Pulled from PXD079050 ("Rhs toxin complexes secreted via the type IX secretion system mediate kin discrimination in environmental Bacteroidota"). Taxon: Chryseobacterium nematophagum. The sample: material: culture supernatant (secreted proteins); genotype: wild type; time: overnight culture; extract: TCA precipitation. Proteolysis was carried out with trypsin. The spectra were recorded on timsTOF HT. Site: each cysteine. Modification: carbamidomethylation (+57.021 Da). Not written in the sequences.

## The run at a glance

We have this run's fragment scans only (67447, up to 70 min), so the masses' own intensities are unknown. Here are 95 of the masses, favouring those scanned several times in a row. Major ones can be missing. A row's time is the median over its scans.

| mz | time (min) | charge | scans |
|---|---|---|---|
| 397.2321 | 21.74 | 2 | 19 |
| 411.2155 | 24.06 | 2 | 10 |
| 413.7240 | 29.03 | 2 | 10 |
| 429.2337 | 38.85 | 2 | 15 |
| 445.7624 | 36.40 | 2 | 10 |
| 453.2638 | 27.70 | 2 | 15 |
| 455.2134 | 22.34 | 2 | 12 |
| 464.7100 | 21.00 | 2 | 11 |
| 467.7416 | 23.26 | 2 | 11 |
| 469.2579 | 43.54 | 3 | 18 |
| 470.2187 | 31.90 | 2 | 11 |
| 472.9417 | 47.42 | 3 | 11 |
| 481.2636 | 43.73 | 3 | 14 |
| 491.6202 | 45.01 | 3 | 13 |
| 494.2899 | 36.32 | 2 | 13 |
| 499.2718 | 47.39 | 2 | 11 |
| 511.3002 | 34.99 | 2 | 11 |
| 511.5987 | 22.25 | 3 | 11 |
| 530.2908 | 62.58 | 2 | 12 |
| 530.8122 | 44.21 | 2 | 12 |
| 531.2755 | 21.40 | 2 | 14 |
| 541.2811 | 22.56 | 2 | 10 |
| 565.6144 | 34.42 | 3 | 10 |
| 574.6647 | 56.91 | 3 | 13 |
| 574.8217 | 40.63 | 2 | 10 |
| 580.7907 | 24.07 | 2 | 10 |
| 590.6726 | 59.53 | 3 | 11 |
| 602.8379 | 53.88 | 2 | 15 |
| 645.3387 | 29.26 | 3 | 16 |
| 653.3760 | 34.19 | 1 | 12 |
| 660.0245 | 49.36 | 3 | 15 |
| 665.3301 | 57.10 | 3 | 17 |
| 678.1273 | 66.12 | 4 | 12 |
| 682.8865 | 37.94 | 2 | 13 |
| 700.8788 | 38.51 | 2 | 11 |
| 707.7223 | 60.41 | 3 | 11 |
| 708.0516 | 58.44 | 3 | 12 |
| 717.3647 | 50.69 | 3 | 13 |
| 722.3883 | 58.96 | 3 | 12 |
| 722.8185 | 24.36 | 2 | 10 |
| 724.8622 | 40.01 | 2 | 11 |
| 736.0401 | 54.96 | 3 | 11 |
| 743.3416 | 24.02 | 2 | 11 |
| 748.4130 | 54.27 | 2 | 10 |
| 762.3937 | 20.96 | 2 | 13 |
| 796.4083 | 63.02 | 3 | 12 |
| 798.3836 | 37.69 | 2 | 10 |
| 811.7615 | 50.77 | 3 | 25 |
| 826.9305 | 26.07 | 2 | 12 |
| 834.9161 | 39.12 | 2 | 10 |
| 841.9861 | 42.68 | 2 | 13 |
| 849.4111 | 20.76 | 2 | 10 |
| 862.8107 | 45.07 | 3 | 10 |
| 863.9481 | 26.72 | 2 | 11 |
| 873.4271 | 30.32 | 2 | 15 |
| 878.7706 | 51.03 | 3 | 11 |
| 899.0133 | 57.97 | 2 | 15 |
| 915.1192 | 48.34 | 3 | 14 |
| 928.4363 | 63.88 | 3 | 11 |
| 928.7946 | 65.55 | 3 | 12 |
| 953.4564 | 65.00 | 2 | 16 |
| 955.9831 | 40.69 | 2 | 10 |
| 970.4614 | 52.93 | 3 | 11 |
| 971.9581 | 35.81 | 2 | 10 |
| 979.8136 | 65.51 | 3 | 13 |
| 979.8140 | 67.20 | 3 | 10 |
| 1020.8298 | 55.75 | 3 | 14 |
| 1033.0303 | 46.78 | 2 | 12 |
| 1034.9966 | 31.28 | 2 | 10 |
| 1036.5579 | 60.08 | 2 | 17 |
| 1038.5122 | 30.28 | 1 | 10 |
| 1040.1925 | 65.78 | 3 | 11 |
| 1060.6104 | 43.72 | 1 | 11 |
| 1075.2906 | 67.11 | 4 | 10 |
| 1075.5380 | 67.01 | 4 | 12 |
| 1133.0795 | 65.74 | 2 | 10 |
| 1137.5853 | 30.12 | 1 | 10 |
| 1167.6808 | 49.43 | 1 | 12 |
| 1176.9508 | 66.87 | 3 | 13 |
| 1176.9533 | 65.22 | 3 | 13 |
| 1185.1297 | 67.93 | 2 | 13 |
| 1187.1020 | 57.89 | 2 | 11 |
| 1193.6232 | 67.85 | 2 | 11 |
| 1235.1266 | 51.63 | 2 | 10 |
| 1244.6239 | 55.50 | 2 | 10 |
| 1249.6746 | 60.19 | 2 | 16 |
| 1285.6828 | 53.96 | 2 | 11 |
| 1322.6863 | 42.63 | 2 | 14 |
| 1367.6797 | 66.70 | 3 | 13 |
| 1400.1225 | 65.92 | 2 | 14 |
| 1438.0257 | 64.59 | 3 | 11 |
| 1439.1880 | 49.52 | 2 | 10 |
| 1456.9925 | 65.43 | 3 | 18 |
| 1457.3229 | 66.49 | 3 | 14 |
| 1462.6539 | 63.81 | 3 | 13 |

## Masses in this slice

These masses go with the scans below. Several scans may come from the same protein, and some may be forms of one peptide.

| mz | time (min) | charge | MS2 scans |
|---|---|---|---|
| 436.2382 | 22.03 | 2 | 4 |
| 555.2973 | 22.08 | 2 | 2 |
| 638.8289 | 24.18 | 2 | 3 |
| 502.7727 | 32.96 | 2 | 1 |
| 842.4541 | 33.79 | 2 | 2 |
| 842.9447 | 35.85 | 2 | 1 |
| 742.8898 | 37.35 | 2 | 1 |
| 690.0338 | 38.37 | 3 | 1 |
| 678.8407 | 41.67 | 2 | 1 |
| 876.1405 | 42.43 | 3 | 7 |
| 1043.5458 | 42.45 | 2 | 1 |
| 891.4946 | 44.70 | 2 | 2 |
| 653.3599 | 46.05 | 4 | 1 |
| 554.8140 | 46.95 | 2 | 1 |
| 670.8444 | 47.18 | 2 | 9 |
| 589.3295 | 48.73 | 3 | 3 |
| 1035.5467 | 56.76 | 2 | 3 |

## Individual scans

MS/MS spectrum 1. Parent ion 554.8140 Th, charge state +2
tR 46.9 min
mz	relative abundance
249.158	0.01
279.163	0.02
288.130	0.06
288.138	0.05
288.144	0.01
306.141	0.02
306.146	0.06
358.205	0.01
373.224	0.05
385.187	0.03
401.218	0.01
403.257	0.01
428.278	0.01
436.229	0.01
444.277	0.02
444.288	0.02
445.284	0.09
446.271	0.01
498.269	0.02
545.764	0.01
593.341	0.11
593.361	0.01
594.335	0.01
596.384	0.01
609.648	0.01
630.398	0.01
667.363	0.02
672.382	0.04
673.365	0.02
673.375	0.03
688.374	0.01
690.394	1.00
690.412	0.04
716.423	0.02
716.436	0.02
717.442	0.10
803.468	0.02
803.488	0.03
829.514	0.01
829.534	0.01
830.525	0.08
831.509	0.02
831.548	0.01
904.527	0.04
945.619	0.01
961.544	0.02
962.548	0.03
Ion assignments: b3-H2O 288.14 | b3 306.15 | y3-NH3 358.21 | b4-H2O 401.22 | y4 446.27 | b5-H2O 498.27 | y5 593.34 | y6-H2O 672.38 | y6-NH3 673.37 | y6 690.39 | y7 803.47 | y8 904.53 | y9 961.54 | y9 iso1 962.55
Best hit: FGTIPFASIR
Chance of being right: 99%
From: TerD family protein (D1632_16005, A0A3M7LC08)

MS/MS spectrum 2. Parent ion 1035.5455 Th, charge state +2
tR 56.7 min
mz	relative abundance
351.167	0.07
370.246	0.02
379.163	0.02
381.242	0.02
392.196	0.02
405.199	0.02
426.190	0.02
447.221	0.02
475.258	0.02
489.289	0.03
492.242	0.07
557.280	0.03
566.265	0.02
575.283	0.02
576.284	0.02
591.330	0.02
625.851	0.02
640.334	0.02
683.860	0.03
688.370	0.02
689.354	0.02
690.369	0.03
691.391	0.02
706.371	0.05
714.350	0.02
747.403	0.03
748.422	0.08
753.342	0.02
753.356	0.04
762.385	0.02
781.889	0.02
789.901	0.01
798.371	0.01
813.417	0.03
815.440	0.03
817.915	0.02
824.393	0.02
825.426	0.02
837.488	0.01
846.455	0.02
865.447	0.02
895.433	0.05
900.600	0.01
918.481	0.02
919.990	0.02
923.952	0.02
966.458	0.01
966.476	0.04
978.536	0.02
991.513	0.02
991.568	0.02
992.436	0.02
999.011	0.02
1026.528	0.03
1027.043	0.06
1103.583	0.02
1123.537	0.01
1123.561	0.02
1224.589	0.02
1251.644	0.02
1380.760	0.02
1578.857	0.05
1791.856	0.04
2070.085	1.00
Ion assignments: a4 351.17 | b4 379.16 | b5 492.24 | b7-H2O 688.37 | y6 691.39 | b7 706.37 | y7 748.42 | y15++ 846.46 | parent-H2O++ 1026.53 | parent-NH3++ 1027.04 | y11 1251.64 | y14 1578.86 | parent 2070.09
Best hit: SGAYLLTLEMKDGTTQTIK
Chance of being right: 90%
From: T9SS C-terminal target domain-containing protein (D1632_13485, A0A3M7L789)

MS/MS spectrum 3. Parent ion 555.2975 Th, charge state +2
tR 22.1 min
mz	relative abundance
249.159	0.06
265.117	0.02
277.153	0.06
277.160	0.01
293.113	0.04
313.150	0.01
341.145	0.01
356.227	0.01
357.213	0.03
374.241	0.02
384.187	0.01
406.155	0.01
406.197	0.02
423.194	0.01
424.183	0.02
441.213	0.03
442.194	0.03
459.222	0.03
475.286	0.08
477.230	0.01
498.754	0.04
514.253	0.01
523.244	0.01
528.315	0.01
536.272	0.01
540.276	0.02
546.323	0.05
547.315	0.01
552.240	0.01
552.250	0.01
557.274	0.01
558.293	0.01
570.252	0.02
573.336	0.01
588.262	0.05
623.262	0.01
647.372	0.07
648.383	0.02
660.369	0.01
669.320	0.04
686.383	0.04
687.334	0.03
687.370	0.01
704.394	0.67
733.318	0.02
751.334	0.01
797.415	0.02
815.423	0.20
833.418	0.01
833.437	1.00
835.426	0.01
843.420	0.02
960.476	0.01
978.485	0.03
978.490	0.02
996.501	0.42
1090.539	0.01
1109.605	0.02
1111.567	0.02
Ion assignments: a2 249.16 | int. YE-CO 265.12 | b2 277.15 | int. YE 293.11 | y3-H2O 356.23 | y3-NH3 357.21 | y3 374.24 | b3 406.20 | y4 475.29 | y9++ 498.75 | y5-H2O 528.32 | y5 546.32 | y6 647.37 | y7-H2O 686.38 | y7-NH3 687.37 | y7 704.39 | y8-H2O 815.42 | y8 833.44 | y9-H2O 978.49 | y9 996.50
Best hit: IYEGTATQVK
Chance of being right: 99%
From: TerD family protein (D1632_16005, A0A3M7LC08)

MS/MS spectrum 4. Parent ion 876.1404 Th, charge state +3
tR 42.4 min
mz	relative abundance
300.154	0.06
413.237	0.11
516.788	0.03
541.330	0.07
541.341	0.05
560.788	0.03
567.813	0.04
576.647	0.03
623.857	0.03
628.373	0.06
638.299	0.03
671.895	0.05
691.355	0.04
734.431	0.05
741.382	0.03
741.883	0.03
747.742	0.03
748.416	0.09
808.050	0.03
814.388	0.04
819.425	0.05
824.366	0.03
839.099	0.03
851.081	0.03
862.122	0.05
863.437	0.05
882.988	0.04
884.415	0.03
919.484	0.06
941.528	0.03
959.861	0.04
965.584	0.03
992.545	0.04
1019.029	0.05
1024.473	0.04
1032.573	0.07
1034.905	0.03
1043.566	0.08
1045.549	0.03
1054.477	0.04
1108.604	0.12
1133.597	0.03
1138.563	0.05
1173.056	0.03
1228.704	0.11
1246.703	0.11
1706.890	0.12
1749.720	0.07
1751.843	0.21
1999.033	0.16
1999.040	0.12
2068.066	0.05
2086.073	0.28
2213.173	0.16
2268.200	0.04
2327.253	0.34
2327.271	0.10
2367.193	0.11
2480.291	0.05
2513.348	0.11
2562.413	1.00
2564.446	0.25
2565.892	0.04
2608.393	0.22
Ion assignments: b3 300.15 | b4 413.24 | b10++ 516.79 | b5 541.33 | y10-H2O++ 560.79 | b12++ 623.86 | b6 628.37 | b13-NH3++ 671.90 | y13++ 741.38 | y13++ iso1 741.88 | y7 748.42 | y8 863.44 | b9 919.48 | b19++ 1019.03 | b10 1032.57 | b21++ 1133.60 | y10 1138.56 | b12-H2O 1228.70 | b12 1246.70 | y18 1999.04 | y19-H2O 2068.07 | y19 2086.07 | y21 2327.25 | b22 2367.19 | b23 2480.29 | y23 2513.35
Best hit: LGELKSGAYLLTLEM(ox)KDGTTQTIK
Chance of being right: 99%
From: T9SS C-terminal target domain-containing protein (D1632_13485, A0A3M7L789)

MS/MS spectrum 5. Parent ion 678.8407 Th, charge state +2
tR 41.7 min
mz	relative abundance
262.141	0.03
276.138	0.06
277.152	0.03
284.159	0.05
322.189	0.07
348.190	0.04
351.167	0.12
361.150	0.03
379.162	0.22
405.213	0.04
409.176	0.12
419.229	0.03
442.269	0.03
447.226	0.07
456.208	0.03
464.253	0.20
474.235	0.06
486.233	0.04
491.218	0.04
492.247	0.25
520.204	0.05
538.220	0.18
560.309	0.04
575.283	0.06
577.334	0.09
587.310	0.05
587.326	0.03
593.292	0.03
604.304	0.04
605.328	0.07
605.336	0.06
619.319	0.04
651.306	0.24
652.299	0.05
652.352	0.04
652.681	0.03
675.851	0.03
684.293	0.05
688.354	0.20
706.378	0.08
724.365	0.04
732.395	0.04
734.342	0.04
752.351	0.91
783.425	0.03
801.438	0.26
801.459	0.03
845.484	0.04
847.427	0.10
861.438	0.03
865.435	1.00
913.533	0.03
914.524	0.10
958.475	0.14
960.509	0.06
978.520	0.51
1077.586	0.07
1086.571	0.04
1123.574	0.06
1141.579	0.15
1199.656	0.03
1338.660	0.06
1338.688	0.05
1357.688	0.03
Compared with scan 2, this peptide measures about 713.41 Da lighter. The peaks in common include scan 2's b4, b5 and b7. Moved by the same mass: that scan's y14 to 865.44 (y7 here).
Ion assignments: y2 262.14 | int. M(ox)K 276.14 | int. AYL 348.19 | a4 351.17 | b4-H2O 361.15 | b4 379.16 | int. GAYL 405.21 | y3 409.18 | a5 464.25 | b5-H2O 474.24 | int. TLEM(ox) 491.22 | b5 492.25 | y4-H2O 520.20 | y4 538.22 | a6 577.33 | b6-H2O 587.33 | b6 605.33 | y5 651.31 | y6-CH4SO 688.35 | b7 706.38 | y6-H2O 734.34 | y6 752.35 | y7-CH4SO 801.44 | b8-H2O 801.46 | y7-H2O 847.43 | y7 865.44 | y8-CH4SO 914.52 | y8-H2O 960.51 | y8 978.52 | y9-CH4SO 1077.59 | y9-H2O 1123.57 | y9 1141.58
Best hit: SGAYLLTLEM(ox)KD
Chance of being right: 99%
From: T9SS C-terminal target domain-containing protein (D1632_13485, A0A3M7L789)

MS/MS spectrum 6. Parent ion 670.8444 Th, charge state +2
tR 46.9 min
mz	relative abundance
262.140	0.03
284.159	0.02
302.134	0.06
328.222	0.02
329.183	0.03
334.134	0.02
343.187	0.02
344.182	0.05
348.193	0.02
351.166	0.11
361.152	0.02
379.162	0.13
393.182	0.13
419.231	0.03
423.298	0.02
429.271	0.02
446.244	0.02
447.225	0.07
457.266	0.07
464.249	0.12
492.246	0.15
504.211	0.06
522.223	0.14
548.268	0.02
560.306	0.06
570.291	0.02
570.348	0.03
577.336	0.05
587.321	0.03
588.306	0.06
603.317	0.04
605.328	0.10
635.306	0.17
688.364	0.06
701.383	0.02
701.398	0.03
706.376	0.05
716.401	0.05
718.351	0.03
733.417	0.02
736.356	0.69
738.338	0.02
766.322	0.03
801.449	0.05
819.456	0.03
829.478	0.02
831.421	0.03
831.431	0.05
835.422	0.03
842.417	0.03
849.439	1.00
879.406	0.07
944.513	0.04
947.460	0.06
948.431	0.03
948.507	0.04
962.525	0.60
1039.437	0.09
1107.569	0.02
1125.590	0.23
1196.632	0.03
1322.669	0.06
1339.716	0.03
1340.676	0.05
Relative to scan 5, the neutral mass is about 15.99 Da lighter. Recurring here: scan 5's b4, b5, b6, b7 and y2. Shifted by that mass: scan 5's y3 to 393.18, y4 to 522.22, y5 to 635.31, y6 to 736.36, y7 to 849.44.
Ion assignments: y2 262.14 | int. LLT 328.22 | int. TLE 344.18 | int. AYL 348.19 | a4 351.17 | b4-H2O 361.15 | b4 379.16 | y3 393.18 | int. LTLE 457.27 | a5 464.25 | b5 492.25 | y4-H2O 504.21 | y4 522.22 | a6 577.34 | b6-H2O 587.32 | b6 605.33 | y5 635.31 | b7-H2O 688.36 | b7 706.38 | y6-H2O 718.35 | y6 736.36 | b8-H2O 801.45 | b8 819.46 | y7-H2O 831.43 | y7 849.44 | y8-H2O 944.51 | b9 948.51 | y8 962.53 | y9-H2O 1107.57 | y9 1125.59 | y10 1196.63 | parent 1340.68
Best hit: SGAYLLTLEMKD
Chance of being right: 99%
From: T9SS C-terminal target domain-containing protein (D1632_13485, A0A3M7L789)

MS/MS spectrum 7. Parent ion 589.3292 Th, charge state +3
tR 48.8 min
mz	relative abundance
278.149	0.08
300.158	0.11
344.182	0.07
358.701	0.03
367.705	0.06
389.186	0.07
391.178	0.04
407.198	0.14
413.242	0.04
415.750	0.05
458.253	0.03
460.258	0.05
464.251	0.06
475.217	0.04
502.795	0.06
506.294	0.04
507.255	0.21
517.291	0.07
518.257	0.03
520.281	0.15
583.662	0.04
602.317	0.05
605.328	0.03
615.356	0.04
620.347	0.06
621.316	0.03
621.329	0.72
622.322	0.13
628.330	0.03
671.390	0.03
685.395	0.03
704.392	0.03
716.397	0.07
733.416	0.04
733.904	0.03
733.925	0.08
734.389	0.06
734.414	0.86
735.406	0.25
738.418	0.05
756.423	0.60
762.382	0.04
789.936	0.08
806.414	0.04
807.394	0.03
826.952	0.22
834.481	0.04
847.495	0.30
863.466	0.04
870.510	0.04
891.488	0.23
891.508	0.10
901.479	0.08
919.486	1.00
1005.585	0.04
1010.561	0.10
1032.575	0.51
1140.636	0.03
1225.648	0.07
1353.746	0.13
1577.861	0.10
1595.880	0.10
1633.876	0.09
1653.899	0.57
Relative to scan 4, the neutral mass is about 860.43 Da lighter. The peaks in common include scan 4's b3, b4, b9 and b10. Moved by the same mass: that scan's y19 to 1225.65 (y11 here).
Ion assignments: y2 278.15 | b3 300.16 | int. TLE 344.18 | y6-H2O++ 358.70 | y6++ 367.71 | y3-H2O 389.19 | y3 407.20 | b4 413.24 | y4 520.28 | parent-NH3+++ 583.66 | y5 621.33 | b13-H2O++ 671.39 | b7 685.40 | y6-H2O 716.40 | y13++ 733.93 | y6 734.41 | b8-H2O 738.42 | b8 756.42 | y14-NH3++ 789.94 | y15++ 826.95 | y7 847.50 | b9-H2O 901.48 | b9 919.49 | y8 1010.56 | b10 1032.58 | y11 1225.65 | y12 1353.75 | y14-H2O 1577.86 | y14 1595.88
Best hit: LGELKSGAYLLTLEMK
Chance of being right: 99%
From: T9SS C-terminal target domain-containing protein (D1632_13485, A0A3M7L789)

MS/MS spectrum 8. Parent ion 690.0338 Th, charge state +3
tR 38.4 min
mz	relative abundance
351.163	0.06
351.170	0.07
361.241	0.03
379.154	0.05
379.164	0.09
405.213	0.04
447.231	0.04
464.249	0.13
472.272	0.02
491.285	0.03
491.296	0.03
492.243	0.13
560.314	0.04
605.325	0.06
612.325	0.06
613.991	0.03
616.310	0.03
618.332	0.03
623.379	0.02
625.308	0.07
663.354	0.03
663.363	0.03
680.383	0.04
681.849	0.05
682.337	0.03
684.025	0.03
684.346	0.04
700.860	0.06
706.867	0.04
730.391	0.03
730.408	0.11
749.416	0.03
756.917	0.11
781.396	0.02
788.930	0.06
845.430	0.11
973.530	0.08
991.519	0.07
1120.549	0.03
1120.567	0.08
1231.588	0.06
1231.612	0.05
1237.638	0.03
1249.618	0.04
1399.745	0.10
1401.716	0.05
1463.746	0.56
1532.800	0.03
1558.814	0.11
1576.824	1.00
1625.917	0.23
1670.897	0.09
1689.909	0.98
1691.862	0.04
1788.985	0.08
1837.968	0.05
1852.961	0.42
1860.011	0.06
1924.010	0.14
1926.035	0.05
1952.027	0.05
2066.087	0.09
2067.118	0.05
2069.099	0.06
Ion assignments: a4 351.16 | y3 361.24 | b4 379.16 | int. GAYL 405.21 | a5 464.25 | y4-NH3 472.27 | int. YLLT 491.29 | b5 492.24 | b6 605.33 | b11++ 612.33 | y11-H2O++ 616.31 | y16+++ 618.33 | y11++ 625.31 | y12++ 681.85 | parent-H2O+++ 684.03 | parent-NH3+++ 684.35 | y7 730.41 | y14-CH4SO++ 756.92 | b15-H2O++ 781.40 | y14++ 788.93 | y8 845.43 | y9 973.53 | y10 1120.57 | y11-H2O 1231.59 | y11 1249.62 | y13-CH4SO 1399.75 | y13 1463.75 | y14-H2O 1558.81 | y14 1576.82 | y15-CH4SO 1625.92 | y15 1689.91 | y16 1852.96 | y17-CH4SO 1860.01 | y17 1924.01
Best hit: SGAYLLTLEM(ox)KDGT(-h2o)TQTIK
Chance of being right: 40%
Also possible: SGAYLLTLEM(ox)KDGTT(-h2o)QTIK (prob. 40%); SGAYLLTLEM(ox)KD(-h2o)GTTQTIK (prob. 5%); something else (prob. 15%)
From: T9SS C-terminal target domain-containing protein (D1632_13485, A0A3M7L789)

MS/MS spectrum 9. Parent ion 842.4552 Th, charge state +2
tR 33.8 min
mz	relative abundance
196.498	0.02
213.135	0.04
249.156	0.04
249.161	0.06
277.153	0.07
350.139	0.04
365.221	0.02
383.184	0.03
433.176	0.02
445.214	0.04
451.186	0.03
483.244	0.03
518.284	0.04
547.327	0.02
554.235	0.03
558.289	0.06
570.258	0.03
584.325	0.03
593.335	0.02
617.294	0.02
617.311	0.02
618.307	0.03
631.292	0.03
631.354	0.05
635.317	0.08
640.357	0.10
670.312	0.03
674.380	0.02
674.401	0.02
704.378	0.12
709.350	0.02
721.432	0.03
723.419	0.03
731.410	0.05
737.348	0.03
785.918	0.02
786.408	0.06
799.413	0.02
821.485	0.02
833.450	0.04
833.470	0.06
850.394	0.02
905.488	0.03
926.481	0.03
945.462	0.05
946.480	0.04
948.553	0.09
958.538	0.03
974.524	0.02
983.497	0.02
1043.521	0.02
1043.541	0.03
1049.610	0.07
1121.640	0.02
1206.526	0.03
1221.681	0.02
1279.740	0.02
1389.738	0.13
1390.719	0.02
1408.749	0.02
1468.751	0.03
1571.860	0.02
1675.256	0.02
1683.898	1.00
Relative to scan 3, the neutral mass is about 574.32 Da heavier. Shared peaks include scan 3's b2. Moved by the same mass, divided by the ion's charge: scan 3's y3 to 948.55 (y8 here), y4 to 1049.61 (y9 here), y6 to 1221.68 (y11 here), y9++ to 785.92 (y14++ here).
Ion assignments: a2 249.16 | b2 277.15 | int. YEG 350.14 | y3 365.22 | b4-H2O 445.21 | int. YEGT 451.19 | y5 593.34 | b6-H2O 617.29 | y12-NH3++ 631.35 | b6 635.32 | y13++ 704.38 | y6 721.43 | y14++ 785.92 | parent-H2O++ 833.45 | b9-H2O 945.46 | y8 948.55 | y9 1049.61 | y11 1221.68 | y13-H2O 1389.74 | y13-NH3 1390.72 | parent 1683.90
Best hit: IYEGTATQVKEVFAK
Chance of being right: 99%
From: TerD family protein (D1632_16005, A0A3M7LC08)

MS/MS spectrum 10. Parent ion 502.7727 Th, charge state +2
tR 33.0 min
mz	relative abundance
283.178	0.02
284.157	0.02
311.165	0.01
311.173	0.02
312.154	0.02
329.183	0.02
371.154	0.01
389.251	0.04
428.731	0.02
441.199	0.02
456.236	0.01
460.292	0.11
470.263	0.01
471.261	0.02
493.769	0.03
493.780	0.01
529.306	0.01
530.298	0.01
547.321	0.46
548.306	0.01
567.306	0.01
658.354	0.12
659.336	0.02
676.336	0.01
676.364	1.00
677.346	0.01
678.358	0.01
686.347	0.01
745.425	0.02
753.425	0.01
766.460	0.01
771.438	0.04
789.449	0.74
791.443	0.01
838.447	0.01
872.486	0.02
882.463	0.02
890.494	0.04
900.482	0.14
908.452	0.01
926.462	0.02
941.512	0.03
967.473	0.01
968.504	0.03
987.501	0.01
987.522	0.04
Ion assignments: b3-H2O 311.17 | b3-NH3 312.15 | b3 329.18 | y3 389.25 | b4-NH3 441.20 | y4 460.29 | parent-H2O++ 493.77 | y5-H2O 529.31 | y5-NH3 530.30 | y5 547.32 | y6-H2O 658.35 | y6-NH3 659.34 | y6 676.36 | y7-H2O 771.44 | y7 789.45 | y8-H2O 872.49 | y8 890.49
Best hit: NTLESATLR
Chance of being right: 99%
From: T9SS C-terminal target domain-containing protein (D1632_13485, A0A3M7L789)

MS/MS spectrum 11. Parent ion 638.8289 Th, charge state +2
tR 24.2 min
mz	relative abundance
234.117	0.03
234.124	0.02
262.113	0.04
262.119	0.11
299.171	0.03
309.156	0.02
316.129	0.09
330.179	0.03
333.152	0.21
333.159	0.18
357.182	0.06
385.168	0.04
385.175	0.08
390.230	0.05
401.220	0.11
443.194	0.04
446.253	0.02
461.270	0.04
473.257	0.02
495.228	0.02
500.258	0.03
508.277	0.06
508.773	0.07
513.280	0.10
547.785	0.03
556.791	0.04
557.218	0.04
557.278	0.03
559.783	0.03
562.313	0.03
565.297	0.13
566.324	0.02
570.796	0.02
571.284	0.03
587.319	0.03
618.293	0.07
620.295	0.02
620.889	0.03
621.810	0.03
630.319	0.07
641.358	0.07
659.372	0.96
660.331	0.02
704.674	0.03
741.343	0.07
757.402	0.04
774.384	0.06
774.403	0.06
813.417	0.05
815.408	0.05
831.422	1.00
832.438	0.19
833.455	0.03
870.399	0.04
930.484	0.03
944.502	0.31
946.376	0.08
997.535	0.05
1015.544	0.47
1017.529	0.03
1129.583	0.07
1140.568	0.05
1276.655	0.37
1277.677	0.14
Ion assignments: a2 234.12 | b2 262.12 | int. NAI 299.17 | b3-NH3 316.13 | b3 333.16 | int. DPTA 385.18 | y3 390.23 | y4 461.27 | y10++ 508.28 | y11-NH3++ 556.79 | y5 562.31 | y11++ 565.30 | b6 618.29 | parent-NH3++ 630.32 | y6-H2O 641.36 | y6 659.37 | y7 774.40 | y8-H2O 813.42 | y8 831.42 | b9-NH3 870.40 | y9 944.50 | y10-H2O 997.54 | y10 1015.54 | y11 1129.58 | parent 1276.66
Best hit: FNAIGDPTADKK
Chance of being right: 99%
From: TerD family protein (D1632_16005, A0A3M7LC08)

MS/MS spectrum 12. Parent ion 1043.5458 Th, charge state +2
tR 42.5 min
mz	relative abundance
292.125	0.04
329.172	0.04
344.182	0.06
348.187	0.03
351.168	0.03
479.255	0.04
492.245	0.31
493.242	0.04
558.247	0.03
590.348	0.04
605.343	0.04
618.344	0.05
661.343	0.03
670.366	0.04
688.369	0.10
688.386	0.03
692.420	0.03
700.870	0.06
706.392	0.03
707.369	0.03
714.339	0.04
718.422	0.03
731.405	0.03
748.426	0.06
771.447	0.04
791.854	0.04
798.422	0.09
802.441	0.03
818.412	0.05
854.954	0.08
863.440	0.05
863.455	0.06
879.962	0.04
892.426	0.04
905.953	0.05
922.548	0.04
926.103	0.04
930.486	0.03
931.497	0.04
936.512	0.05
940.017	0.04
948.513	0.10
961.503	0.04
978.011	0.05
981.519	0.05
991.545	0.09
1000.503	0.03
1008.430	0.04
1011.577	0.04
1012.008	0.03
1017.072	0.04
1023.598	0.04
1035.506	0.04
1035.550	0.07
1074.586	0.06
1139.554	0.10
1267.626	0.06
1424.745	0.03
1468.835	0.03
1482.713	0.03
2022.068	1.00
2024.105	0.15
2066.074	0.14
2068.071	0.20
Against scan 2, the neutral mass is about 16.00 Da heavier. The peaks in common include that scan's b5 and y7. Shifted by that mass: scan 2's y11 to 1267.63.
Ion assignments: b5 492.25 | y5 590.35 | b7-H2O 688.37 | y7-NH3 731.41 | y7 748.43 | y8 863.44 | b9-H2O 930.49 | b9 948.51 | y9 991.55 | y10-CH4SO 1074.59 | y11 1267.63
Best hit: SGAYLLTLEM(ox)KDGTTQTIK
Chance of being right: 90%
From: T9SS C-terminal target domain-containing protein (D1632_13485, A0A3M7L789)

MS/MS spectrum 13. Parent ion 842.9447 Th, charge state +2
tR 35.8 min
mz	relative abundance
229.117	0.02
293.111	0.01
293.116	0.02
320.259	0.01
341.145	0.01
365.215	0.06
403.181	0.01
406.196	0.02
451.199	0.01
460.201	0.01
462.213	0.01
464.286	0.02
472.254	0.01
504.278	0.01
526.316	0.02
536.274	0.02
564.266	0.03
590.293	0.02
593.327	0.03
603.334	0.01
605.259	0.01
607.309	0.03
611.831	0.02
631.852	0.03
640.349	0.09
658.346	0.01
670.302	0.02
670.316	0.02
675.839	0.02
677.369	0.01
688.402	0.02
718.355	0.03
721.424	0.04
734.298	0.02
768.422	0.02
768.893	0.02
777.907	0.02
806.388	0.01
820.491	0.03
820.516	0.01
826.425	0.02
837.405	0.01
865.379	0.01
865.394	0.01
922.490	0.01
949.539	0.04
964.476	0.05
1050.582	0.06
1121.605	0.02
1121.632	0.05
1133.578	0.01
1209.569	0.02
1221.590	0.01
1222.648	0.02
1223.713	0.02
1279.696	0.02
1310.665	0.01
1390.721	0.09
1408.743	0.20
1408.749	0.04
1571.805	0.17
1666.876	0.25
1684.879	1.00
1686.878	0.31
Against scan 9, the neutral mass is about 0.98 Da heavier. The peaks in common include scan 9's y3, y5 and y6. Shifted by that mass: scan 9's y8 to 949.54, y9 to 1050.58, y11 to 1222.65.
Ion assignments: y3 365.22 | int. TATQ(deam) 403.18 | b3 406.20 | y4 464.29 | int. KEVF 504.28 | a5 536.27 | b5 564.27 | y5 593.33 | y11-NH3++ 603.33 | y11++ 611.83 | y12++ 640.35 | y6 721.42 | y7 820.49 | b8 865.39 | y8 949.54 | b9 964.48 | y9 1050.58 | y10 1121.63 | b11 1221.59 | y11 1222.65 | y12 1279.70 | y13-H2O 1390.72 | y13 1408.74 | y14 1571.81 | parent 1684.88
Best hit: IYEGTATQ(deam)VKEVFAK
Chance of being right: 99%
From: TerD family protein (D1632_16005, A0A3M7LC08)

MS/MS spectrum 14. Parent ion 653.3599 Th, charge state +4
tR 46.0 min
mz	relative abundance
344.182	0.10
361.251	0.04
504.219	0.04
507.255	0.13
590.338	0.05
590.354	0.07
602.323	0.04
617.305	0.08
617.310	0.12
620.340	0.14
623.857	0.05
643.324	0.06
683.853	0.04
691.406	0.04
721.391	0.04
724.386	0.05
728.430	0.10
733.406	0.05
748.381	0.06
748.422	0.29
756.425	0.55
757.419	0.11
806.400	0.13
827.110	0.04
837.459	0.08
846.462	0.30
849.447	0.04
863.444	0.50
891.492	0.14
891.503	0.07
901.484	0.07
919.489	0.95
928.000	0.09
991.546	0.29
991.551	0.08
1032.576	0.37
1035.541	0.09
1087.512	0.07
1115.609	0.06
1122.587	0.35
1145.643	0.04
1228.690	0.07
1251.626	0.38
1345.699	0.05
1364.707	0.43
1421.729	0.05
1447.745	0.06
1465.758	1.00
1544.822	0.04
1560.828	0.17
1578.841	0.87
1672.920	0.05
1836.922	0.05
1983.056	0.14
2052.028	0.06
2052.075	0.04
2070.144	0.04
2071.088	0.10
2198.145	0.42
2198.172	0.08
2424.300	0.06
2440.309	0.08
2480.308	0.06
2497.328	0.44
Against scan 4, the neutral mass is about 15.99 Da lighter. Recurring here: that scan's b9, b10, b12++, y7 and y8. Moved by the same mass: scan 4's y10 to 1122.59, y18 to 1983.06, y23 to 2497.33.
Ion assignments: int. TLE 344.18 | y3 361.25 | y5 590.35 | y11-H2O++ 617.31 | b12++ 623.86 | y6 691.41 | y13-H2O++ 724.39 | a8 728.43 | y20+++ 733.41 | y7 748.42 | b8 756.43 | y15-H2O++ 837.46 | y15++ 846.46 | y8 863.44 | a9 891.49 | b9-H2O 901.48 | b9 919.49 | y16++ 928.00 | y9 991.55 | b10 1032.58 | y19++ 1035.54 | y10 1122.59 | b11 1145.64 | b12-H2O 1228.69 | y11 1251.63 | y12 1364.71 | y13-H2O 1447.75 | y13 1465.76 | y14-H2O 1560.83 | y14 1578.84 | y18 1983.06 | y19-H2O 2052.08 | y20 2198.17 | y22 2440.31 | y23-NH3 2480.31 | y23 2497.33
Best hit: LGELKSGAYLLTLEMKDGTTQTIK
Chance of being right: 99%
From: T9SS C-terminal target domain-containing protein (D1632_13485, A0A3M7L789)

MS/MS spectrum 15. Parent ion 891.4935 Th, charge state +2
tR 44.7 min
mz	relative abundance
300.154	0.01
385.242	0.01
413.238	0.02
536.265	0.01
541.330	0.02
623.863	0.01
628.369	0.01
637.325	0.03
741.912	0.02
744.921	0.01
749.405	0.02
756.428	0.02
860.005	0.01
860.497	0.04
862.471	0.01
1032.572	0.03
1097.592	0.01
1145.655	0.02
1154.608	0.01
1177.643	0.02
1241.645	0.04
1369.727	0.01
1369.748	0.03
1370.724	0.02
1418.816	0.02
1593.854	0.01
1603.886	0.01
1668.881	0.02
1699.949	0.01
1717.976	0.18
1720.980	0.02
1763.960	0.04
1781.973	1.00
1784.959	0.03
Against scan 7, this peptide measures about 16.01 Da heavier. The peaks in common include scan 7's b3, b4, b8 and b10. Shifted by that mass, divided by the ion's charge: scan 7's y5 to 637.33, y11 to 1241.65, y12 to 1369.75, y13++ to 741.91.
Ion assignments: b3 300.15 | a4 385.24 | b4 413.24 | y4 536.27 | b5 541.33 | b12++ 623.86 | b6 628.37 | y5 637.33 | y13++ 741.91 | b14++ 744.92 | b8 756.43 | b10 1032.57 | y9 1097.59 | b11 1145.66 | y10 1154.61 | y11-CH4SO 1177.64 | y11 1241.65 | y12 1369.75 | y13-CH4SO 1418.82 | y14-H2O 1593.85 | y15 1668.88 | parent 1781.97
Best hit: LGELKSGAYLLTLEM(ox)K
Chance of being right: 99%
From: T9SS C-terminal target domain-containing protein (D1632_13485, A0A3M7L789)

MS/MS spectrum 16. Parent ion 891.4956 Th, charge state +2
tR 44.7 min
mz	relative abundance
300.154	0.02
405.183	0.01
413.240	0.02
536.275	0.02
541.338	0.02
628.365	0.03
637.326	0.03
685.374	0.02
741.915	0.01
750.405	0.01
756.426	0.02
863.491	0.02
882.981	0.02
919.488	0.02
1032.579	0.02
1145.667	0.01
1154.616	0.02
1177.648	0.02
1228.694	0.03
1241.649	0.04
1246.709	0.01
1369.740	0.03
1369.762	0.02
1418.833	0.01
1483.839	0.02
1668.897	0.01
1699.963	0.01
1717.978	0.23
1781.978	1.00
The same precursor as scan 15 and at about the same time. The peaks in common include scan 15's b11, y4, y5, y10, y11, y12, y13++ and y15.
Ion assignments: b3 300.15 | y3-H2O 405.18 | b4 413.24 | y4 536.28 | b5 541.34 | b6 628.37 | y5 637.33 | y12++ 685.37 | y13++ 741.92 | y6 750.41 | b8 756.43 | y7 863.49 | parent-NH3++ 882.98 | b9 919.49 | b10 1032.58 | b11 1145.67 | y10 1154.62 | y11-CH4SO 1177.65 | b12-H2O 1228.69 | y11 1241.65 | b12 1246.71 | y12 1369.74 | y13-CH4SO 1418.83 | y15 1668.90 | parent 1781.98
Best hit: LGELKSGAYLLTLEM(ox)K
Chance of being right: 99%
From: T9SS C-terminal target domain-containing protein (D1632_13485, A0A3M7L789)

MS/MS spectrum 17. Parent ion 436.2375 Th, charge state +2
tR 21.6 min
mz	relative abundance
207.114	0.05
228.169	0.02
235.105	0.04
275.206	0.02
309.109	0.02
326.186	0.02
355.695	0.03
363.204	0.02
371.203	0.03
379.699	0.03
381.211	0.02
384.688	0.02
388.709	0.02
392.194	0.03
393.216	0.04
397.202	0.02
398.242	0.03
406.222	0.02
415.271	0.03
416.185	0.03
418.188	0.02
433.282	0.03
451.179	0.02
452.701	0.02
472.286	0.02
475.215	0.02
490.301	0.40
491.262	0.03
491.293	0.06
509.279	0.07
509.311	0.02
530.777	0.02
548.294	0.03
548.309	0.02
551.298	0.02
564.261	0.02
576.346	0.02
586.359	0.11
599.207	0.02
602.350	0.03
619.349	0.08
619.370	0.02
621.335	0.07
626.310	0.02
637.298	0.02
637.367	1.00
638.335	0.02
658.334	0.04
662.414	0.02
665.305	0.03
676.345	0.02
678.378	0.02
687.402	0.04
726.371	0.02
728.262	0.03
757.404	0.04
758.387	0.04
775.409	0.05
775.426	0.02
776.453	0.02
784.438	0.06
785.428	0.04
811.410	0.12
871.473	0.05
Ion assignments: a2 207.11 | b2 235.11 | y2 275.21 | y4-H2O 415.27 | y4 433.28 | y5-H2O 472.29 | y5 490.30 | y6-H2O 619.35 | y6 637.37 | y7 784.44 | parent 871.47
Best hit: SFFGGTKK
Chance of being right: 98%
From: TerD family protein (D1632_16005, A0A3M7LC08)

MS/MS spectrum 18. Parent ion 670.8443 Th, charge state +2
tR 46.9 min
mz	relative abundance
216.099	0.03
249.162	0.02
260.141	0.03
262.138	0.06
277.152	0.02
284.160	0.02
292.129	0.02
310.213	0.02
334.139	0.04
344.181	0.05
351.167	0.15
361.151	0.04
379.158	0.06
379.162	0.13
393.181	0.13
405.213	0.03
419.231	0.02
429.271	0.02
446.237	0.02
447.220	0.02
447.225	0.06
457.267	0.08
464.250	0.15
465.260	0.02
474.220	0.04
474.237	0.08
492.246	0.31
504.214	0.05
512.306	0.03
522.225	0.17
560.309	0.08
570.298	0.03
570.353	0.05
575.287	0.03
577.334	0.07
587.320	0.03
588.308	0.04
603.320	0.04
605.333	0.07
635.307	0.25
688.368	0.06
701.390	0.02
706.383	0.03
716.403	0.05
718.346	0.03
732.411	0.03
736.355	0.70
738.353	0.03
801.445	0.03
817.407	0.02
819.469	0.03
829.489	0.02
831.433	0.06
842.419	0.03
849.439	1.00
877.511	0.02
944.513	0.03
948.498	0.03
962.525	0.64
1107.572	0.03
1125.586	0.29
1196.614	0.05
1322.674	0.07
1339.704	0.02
Same precursor as scan 6 and at about the same time. Shared peaks include scan 6's y3, y4, y5, y6, y7, y8, y9 and y10.
Ion assignments: b3 216.10 | int. YL-CO 249.16 | int. MK 260.14 | y2 262.14 | int. YL 277.15 | int. GAY 292.13 | int. TLE 344.18 | a4 351.17 | b4-H2O 361.15 | b4 379.16 | y3 393.18 | int. GAYL 405.21 | int. LTLE 457.27 | a5 464.25 | b5-H2O 474.24 | b5 492.25 | y4-H2O 504.21 | y4 522.23 | a6 577.33 | b6-H2O 587.32 | b6 605.33 | y5 635.31 | b7-H2O 688.37 | b7 706.38 | y6-H2O 718.35 | y6 736.36 | b8-H2O 801.45 | b8 819.47 | y7-H2O 831.43 | y7 849.44 | y8-H2O 944.51 | b9 948.50 | y8 962.53 | y9-H2O 1107.57 | y9 1125.59 | y10 1196.61
Best hit: SGAYLLTLEMKD
Chance of being right: 99%
From: T9SS C-terminal target domain-containing protein (D1632_13485, A0A3M7L789)

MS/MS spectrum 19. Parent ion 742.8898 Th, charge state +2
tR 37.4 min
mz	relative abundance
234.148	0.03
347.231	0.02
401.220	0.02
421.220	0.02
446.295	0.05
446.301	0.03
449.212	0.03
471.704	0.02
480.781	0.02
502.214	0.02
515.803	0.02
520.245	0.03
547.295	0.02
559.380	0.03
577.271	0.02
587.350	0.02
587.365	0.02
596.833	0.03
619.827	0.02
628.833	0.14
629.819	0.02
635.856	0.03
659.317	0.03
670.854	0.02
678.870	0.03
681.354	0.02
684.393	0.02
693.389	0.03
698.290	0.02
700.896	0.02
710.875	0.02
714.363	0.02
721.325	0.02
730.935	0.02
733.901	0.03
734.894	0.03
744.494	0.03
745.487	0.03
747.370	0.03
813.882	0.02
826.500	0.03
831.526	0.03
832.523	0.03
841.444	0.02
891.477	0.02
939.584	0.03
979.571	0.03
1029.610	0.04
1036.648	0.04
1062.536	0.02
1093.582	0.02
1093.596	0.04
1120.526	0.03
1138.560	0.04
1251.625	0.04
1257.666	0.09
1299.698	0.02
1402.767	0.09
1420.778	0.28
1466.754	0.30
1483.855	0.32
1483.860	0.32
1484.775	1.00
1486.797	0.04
Ion assignments: y2 234.15 | y3 347.23 | y4 446.30 | b5 520.25 | b6-NH3 659.32 | parent-H2O++ 733.90 | b10-H2O 1120.53 | b10 1138.56 | b11 1251.63 | parent 1484.78
Best hit: LGDFSRFTDVISK
Chance of being right: 90%
From: Insulinase family protein (D1631_14910, A0A3M7THY2)

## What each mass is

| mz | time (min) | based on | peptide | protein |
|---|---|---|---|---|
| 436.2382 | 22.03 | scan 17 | SFFGGTKK | TerD family protein (A0A3M7LC08) |
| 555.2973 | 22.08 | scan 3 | IYEGTATQVK | TerD family protein (A0A3M7LC08) |
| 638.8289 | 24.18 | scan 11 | FNAIGDPTADKK | TerD family protein (A0A3M7LC08) |
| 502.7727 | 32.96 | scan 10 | NTLESATLR | T9SS C-terminal target domain-containing protein (A0A3M7L789) |
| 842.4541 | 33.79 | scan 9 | IYEGTATQVKEVFAK | TerD family protein (A0A3M7LC08) |
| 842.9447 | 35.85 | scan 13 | IYEGTATQ(deam)VKEVFAK | TerD family protein (A0A3M7LC08) |
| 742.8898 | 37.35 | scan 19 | LGDFSRFTDVISK | Insulinase family protein (A0A3M7THY2) |
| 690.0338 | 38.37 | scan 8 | SGAYLLTLEM(ox)KDGT(-h2o)TQTIK (site uncertain) | T9SS C-terminal target domain-containing protein (A0A3M7L789) |
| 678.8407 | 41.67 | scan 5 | SGAYLLTLEM(ox)KD | T9SS C-terminal target domain-containing protein (A0A3M7L789) |
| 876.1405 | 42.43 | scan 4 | LGELKSGAYLLTLEM(ox)KDGTTQTIK | T9SS C-terminal target domain-containing protein (A0A3M7L789) |
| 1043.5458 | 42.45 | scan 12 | SGAYLLTLEM(ox)KDGTTQTIK | T9SS C-terminal target domain-containing protein (A0A3M7L789) |
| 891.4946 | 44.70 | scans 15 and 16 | LGELKSGAYLLTLEM(ox)K | T9SS C-terminal target domain-containing protein (A0A3M7L789) |
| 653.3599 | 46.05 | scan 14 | LGELKSGAYLLTLEMKDGTTQTIK | T9SS C-terminal target domain-containing protein (A0A3M7L789) |
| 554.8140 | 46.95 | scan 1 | FGTIPFASIR | TerD family protein (A0A3M7LC08) |
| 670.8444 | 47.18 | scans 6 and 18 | SGAYLLTLEMKD | T9SS C-terminal target domain-containing protein (A0A3M7L789) |
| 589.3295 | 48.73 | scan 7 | LGELKSGAYLLTLEMK | T9SS C-terminal target domain-containing protein (A0A3M7L789) |
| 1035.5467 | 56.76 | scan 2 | SGAYLLTLEMKDGTTQTIK | T9SS C-terminal target domain-containing protein (A0A3M7L789) |

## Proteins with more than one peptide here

- Scans 1, 3, 9, 11, 13 and 17: 5 peptides of TerD family protein (D1632_16005, A0A3M7LC08). These scans cover residues 37-44, 126-150 and 179-190 of its 203 residues.
- Scans 2, 4, 5, 6, 7, 8, 10, 12, 14, 15, 16 and 18: 5 peptides of T9SS C-terminal target domain-containing protein (D1632_13485, A0A3M7L789). These scans cover residues 120-152 of its 156 residues.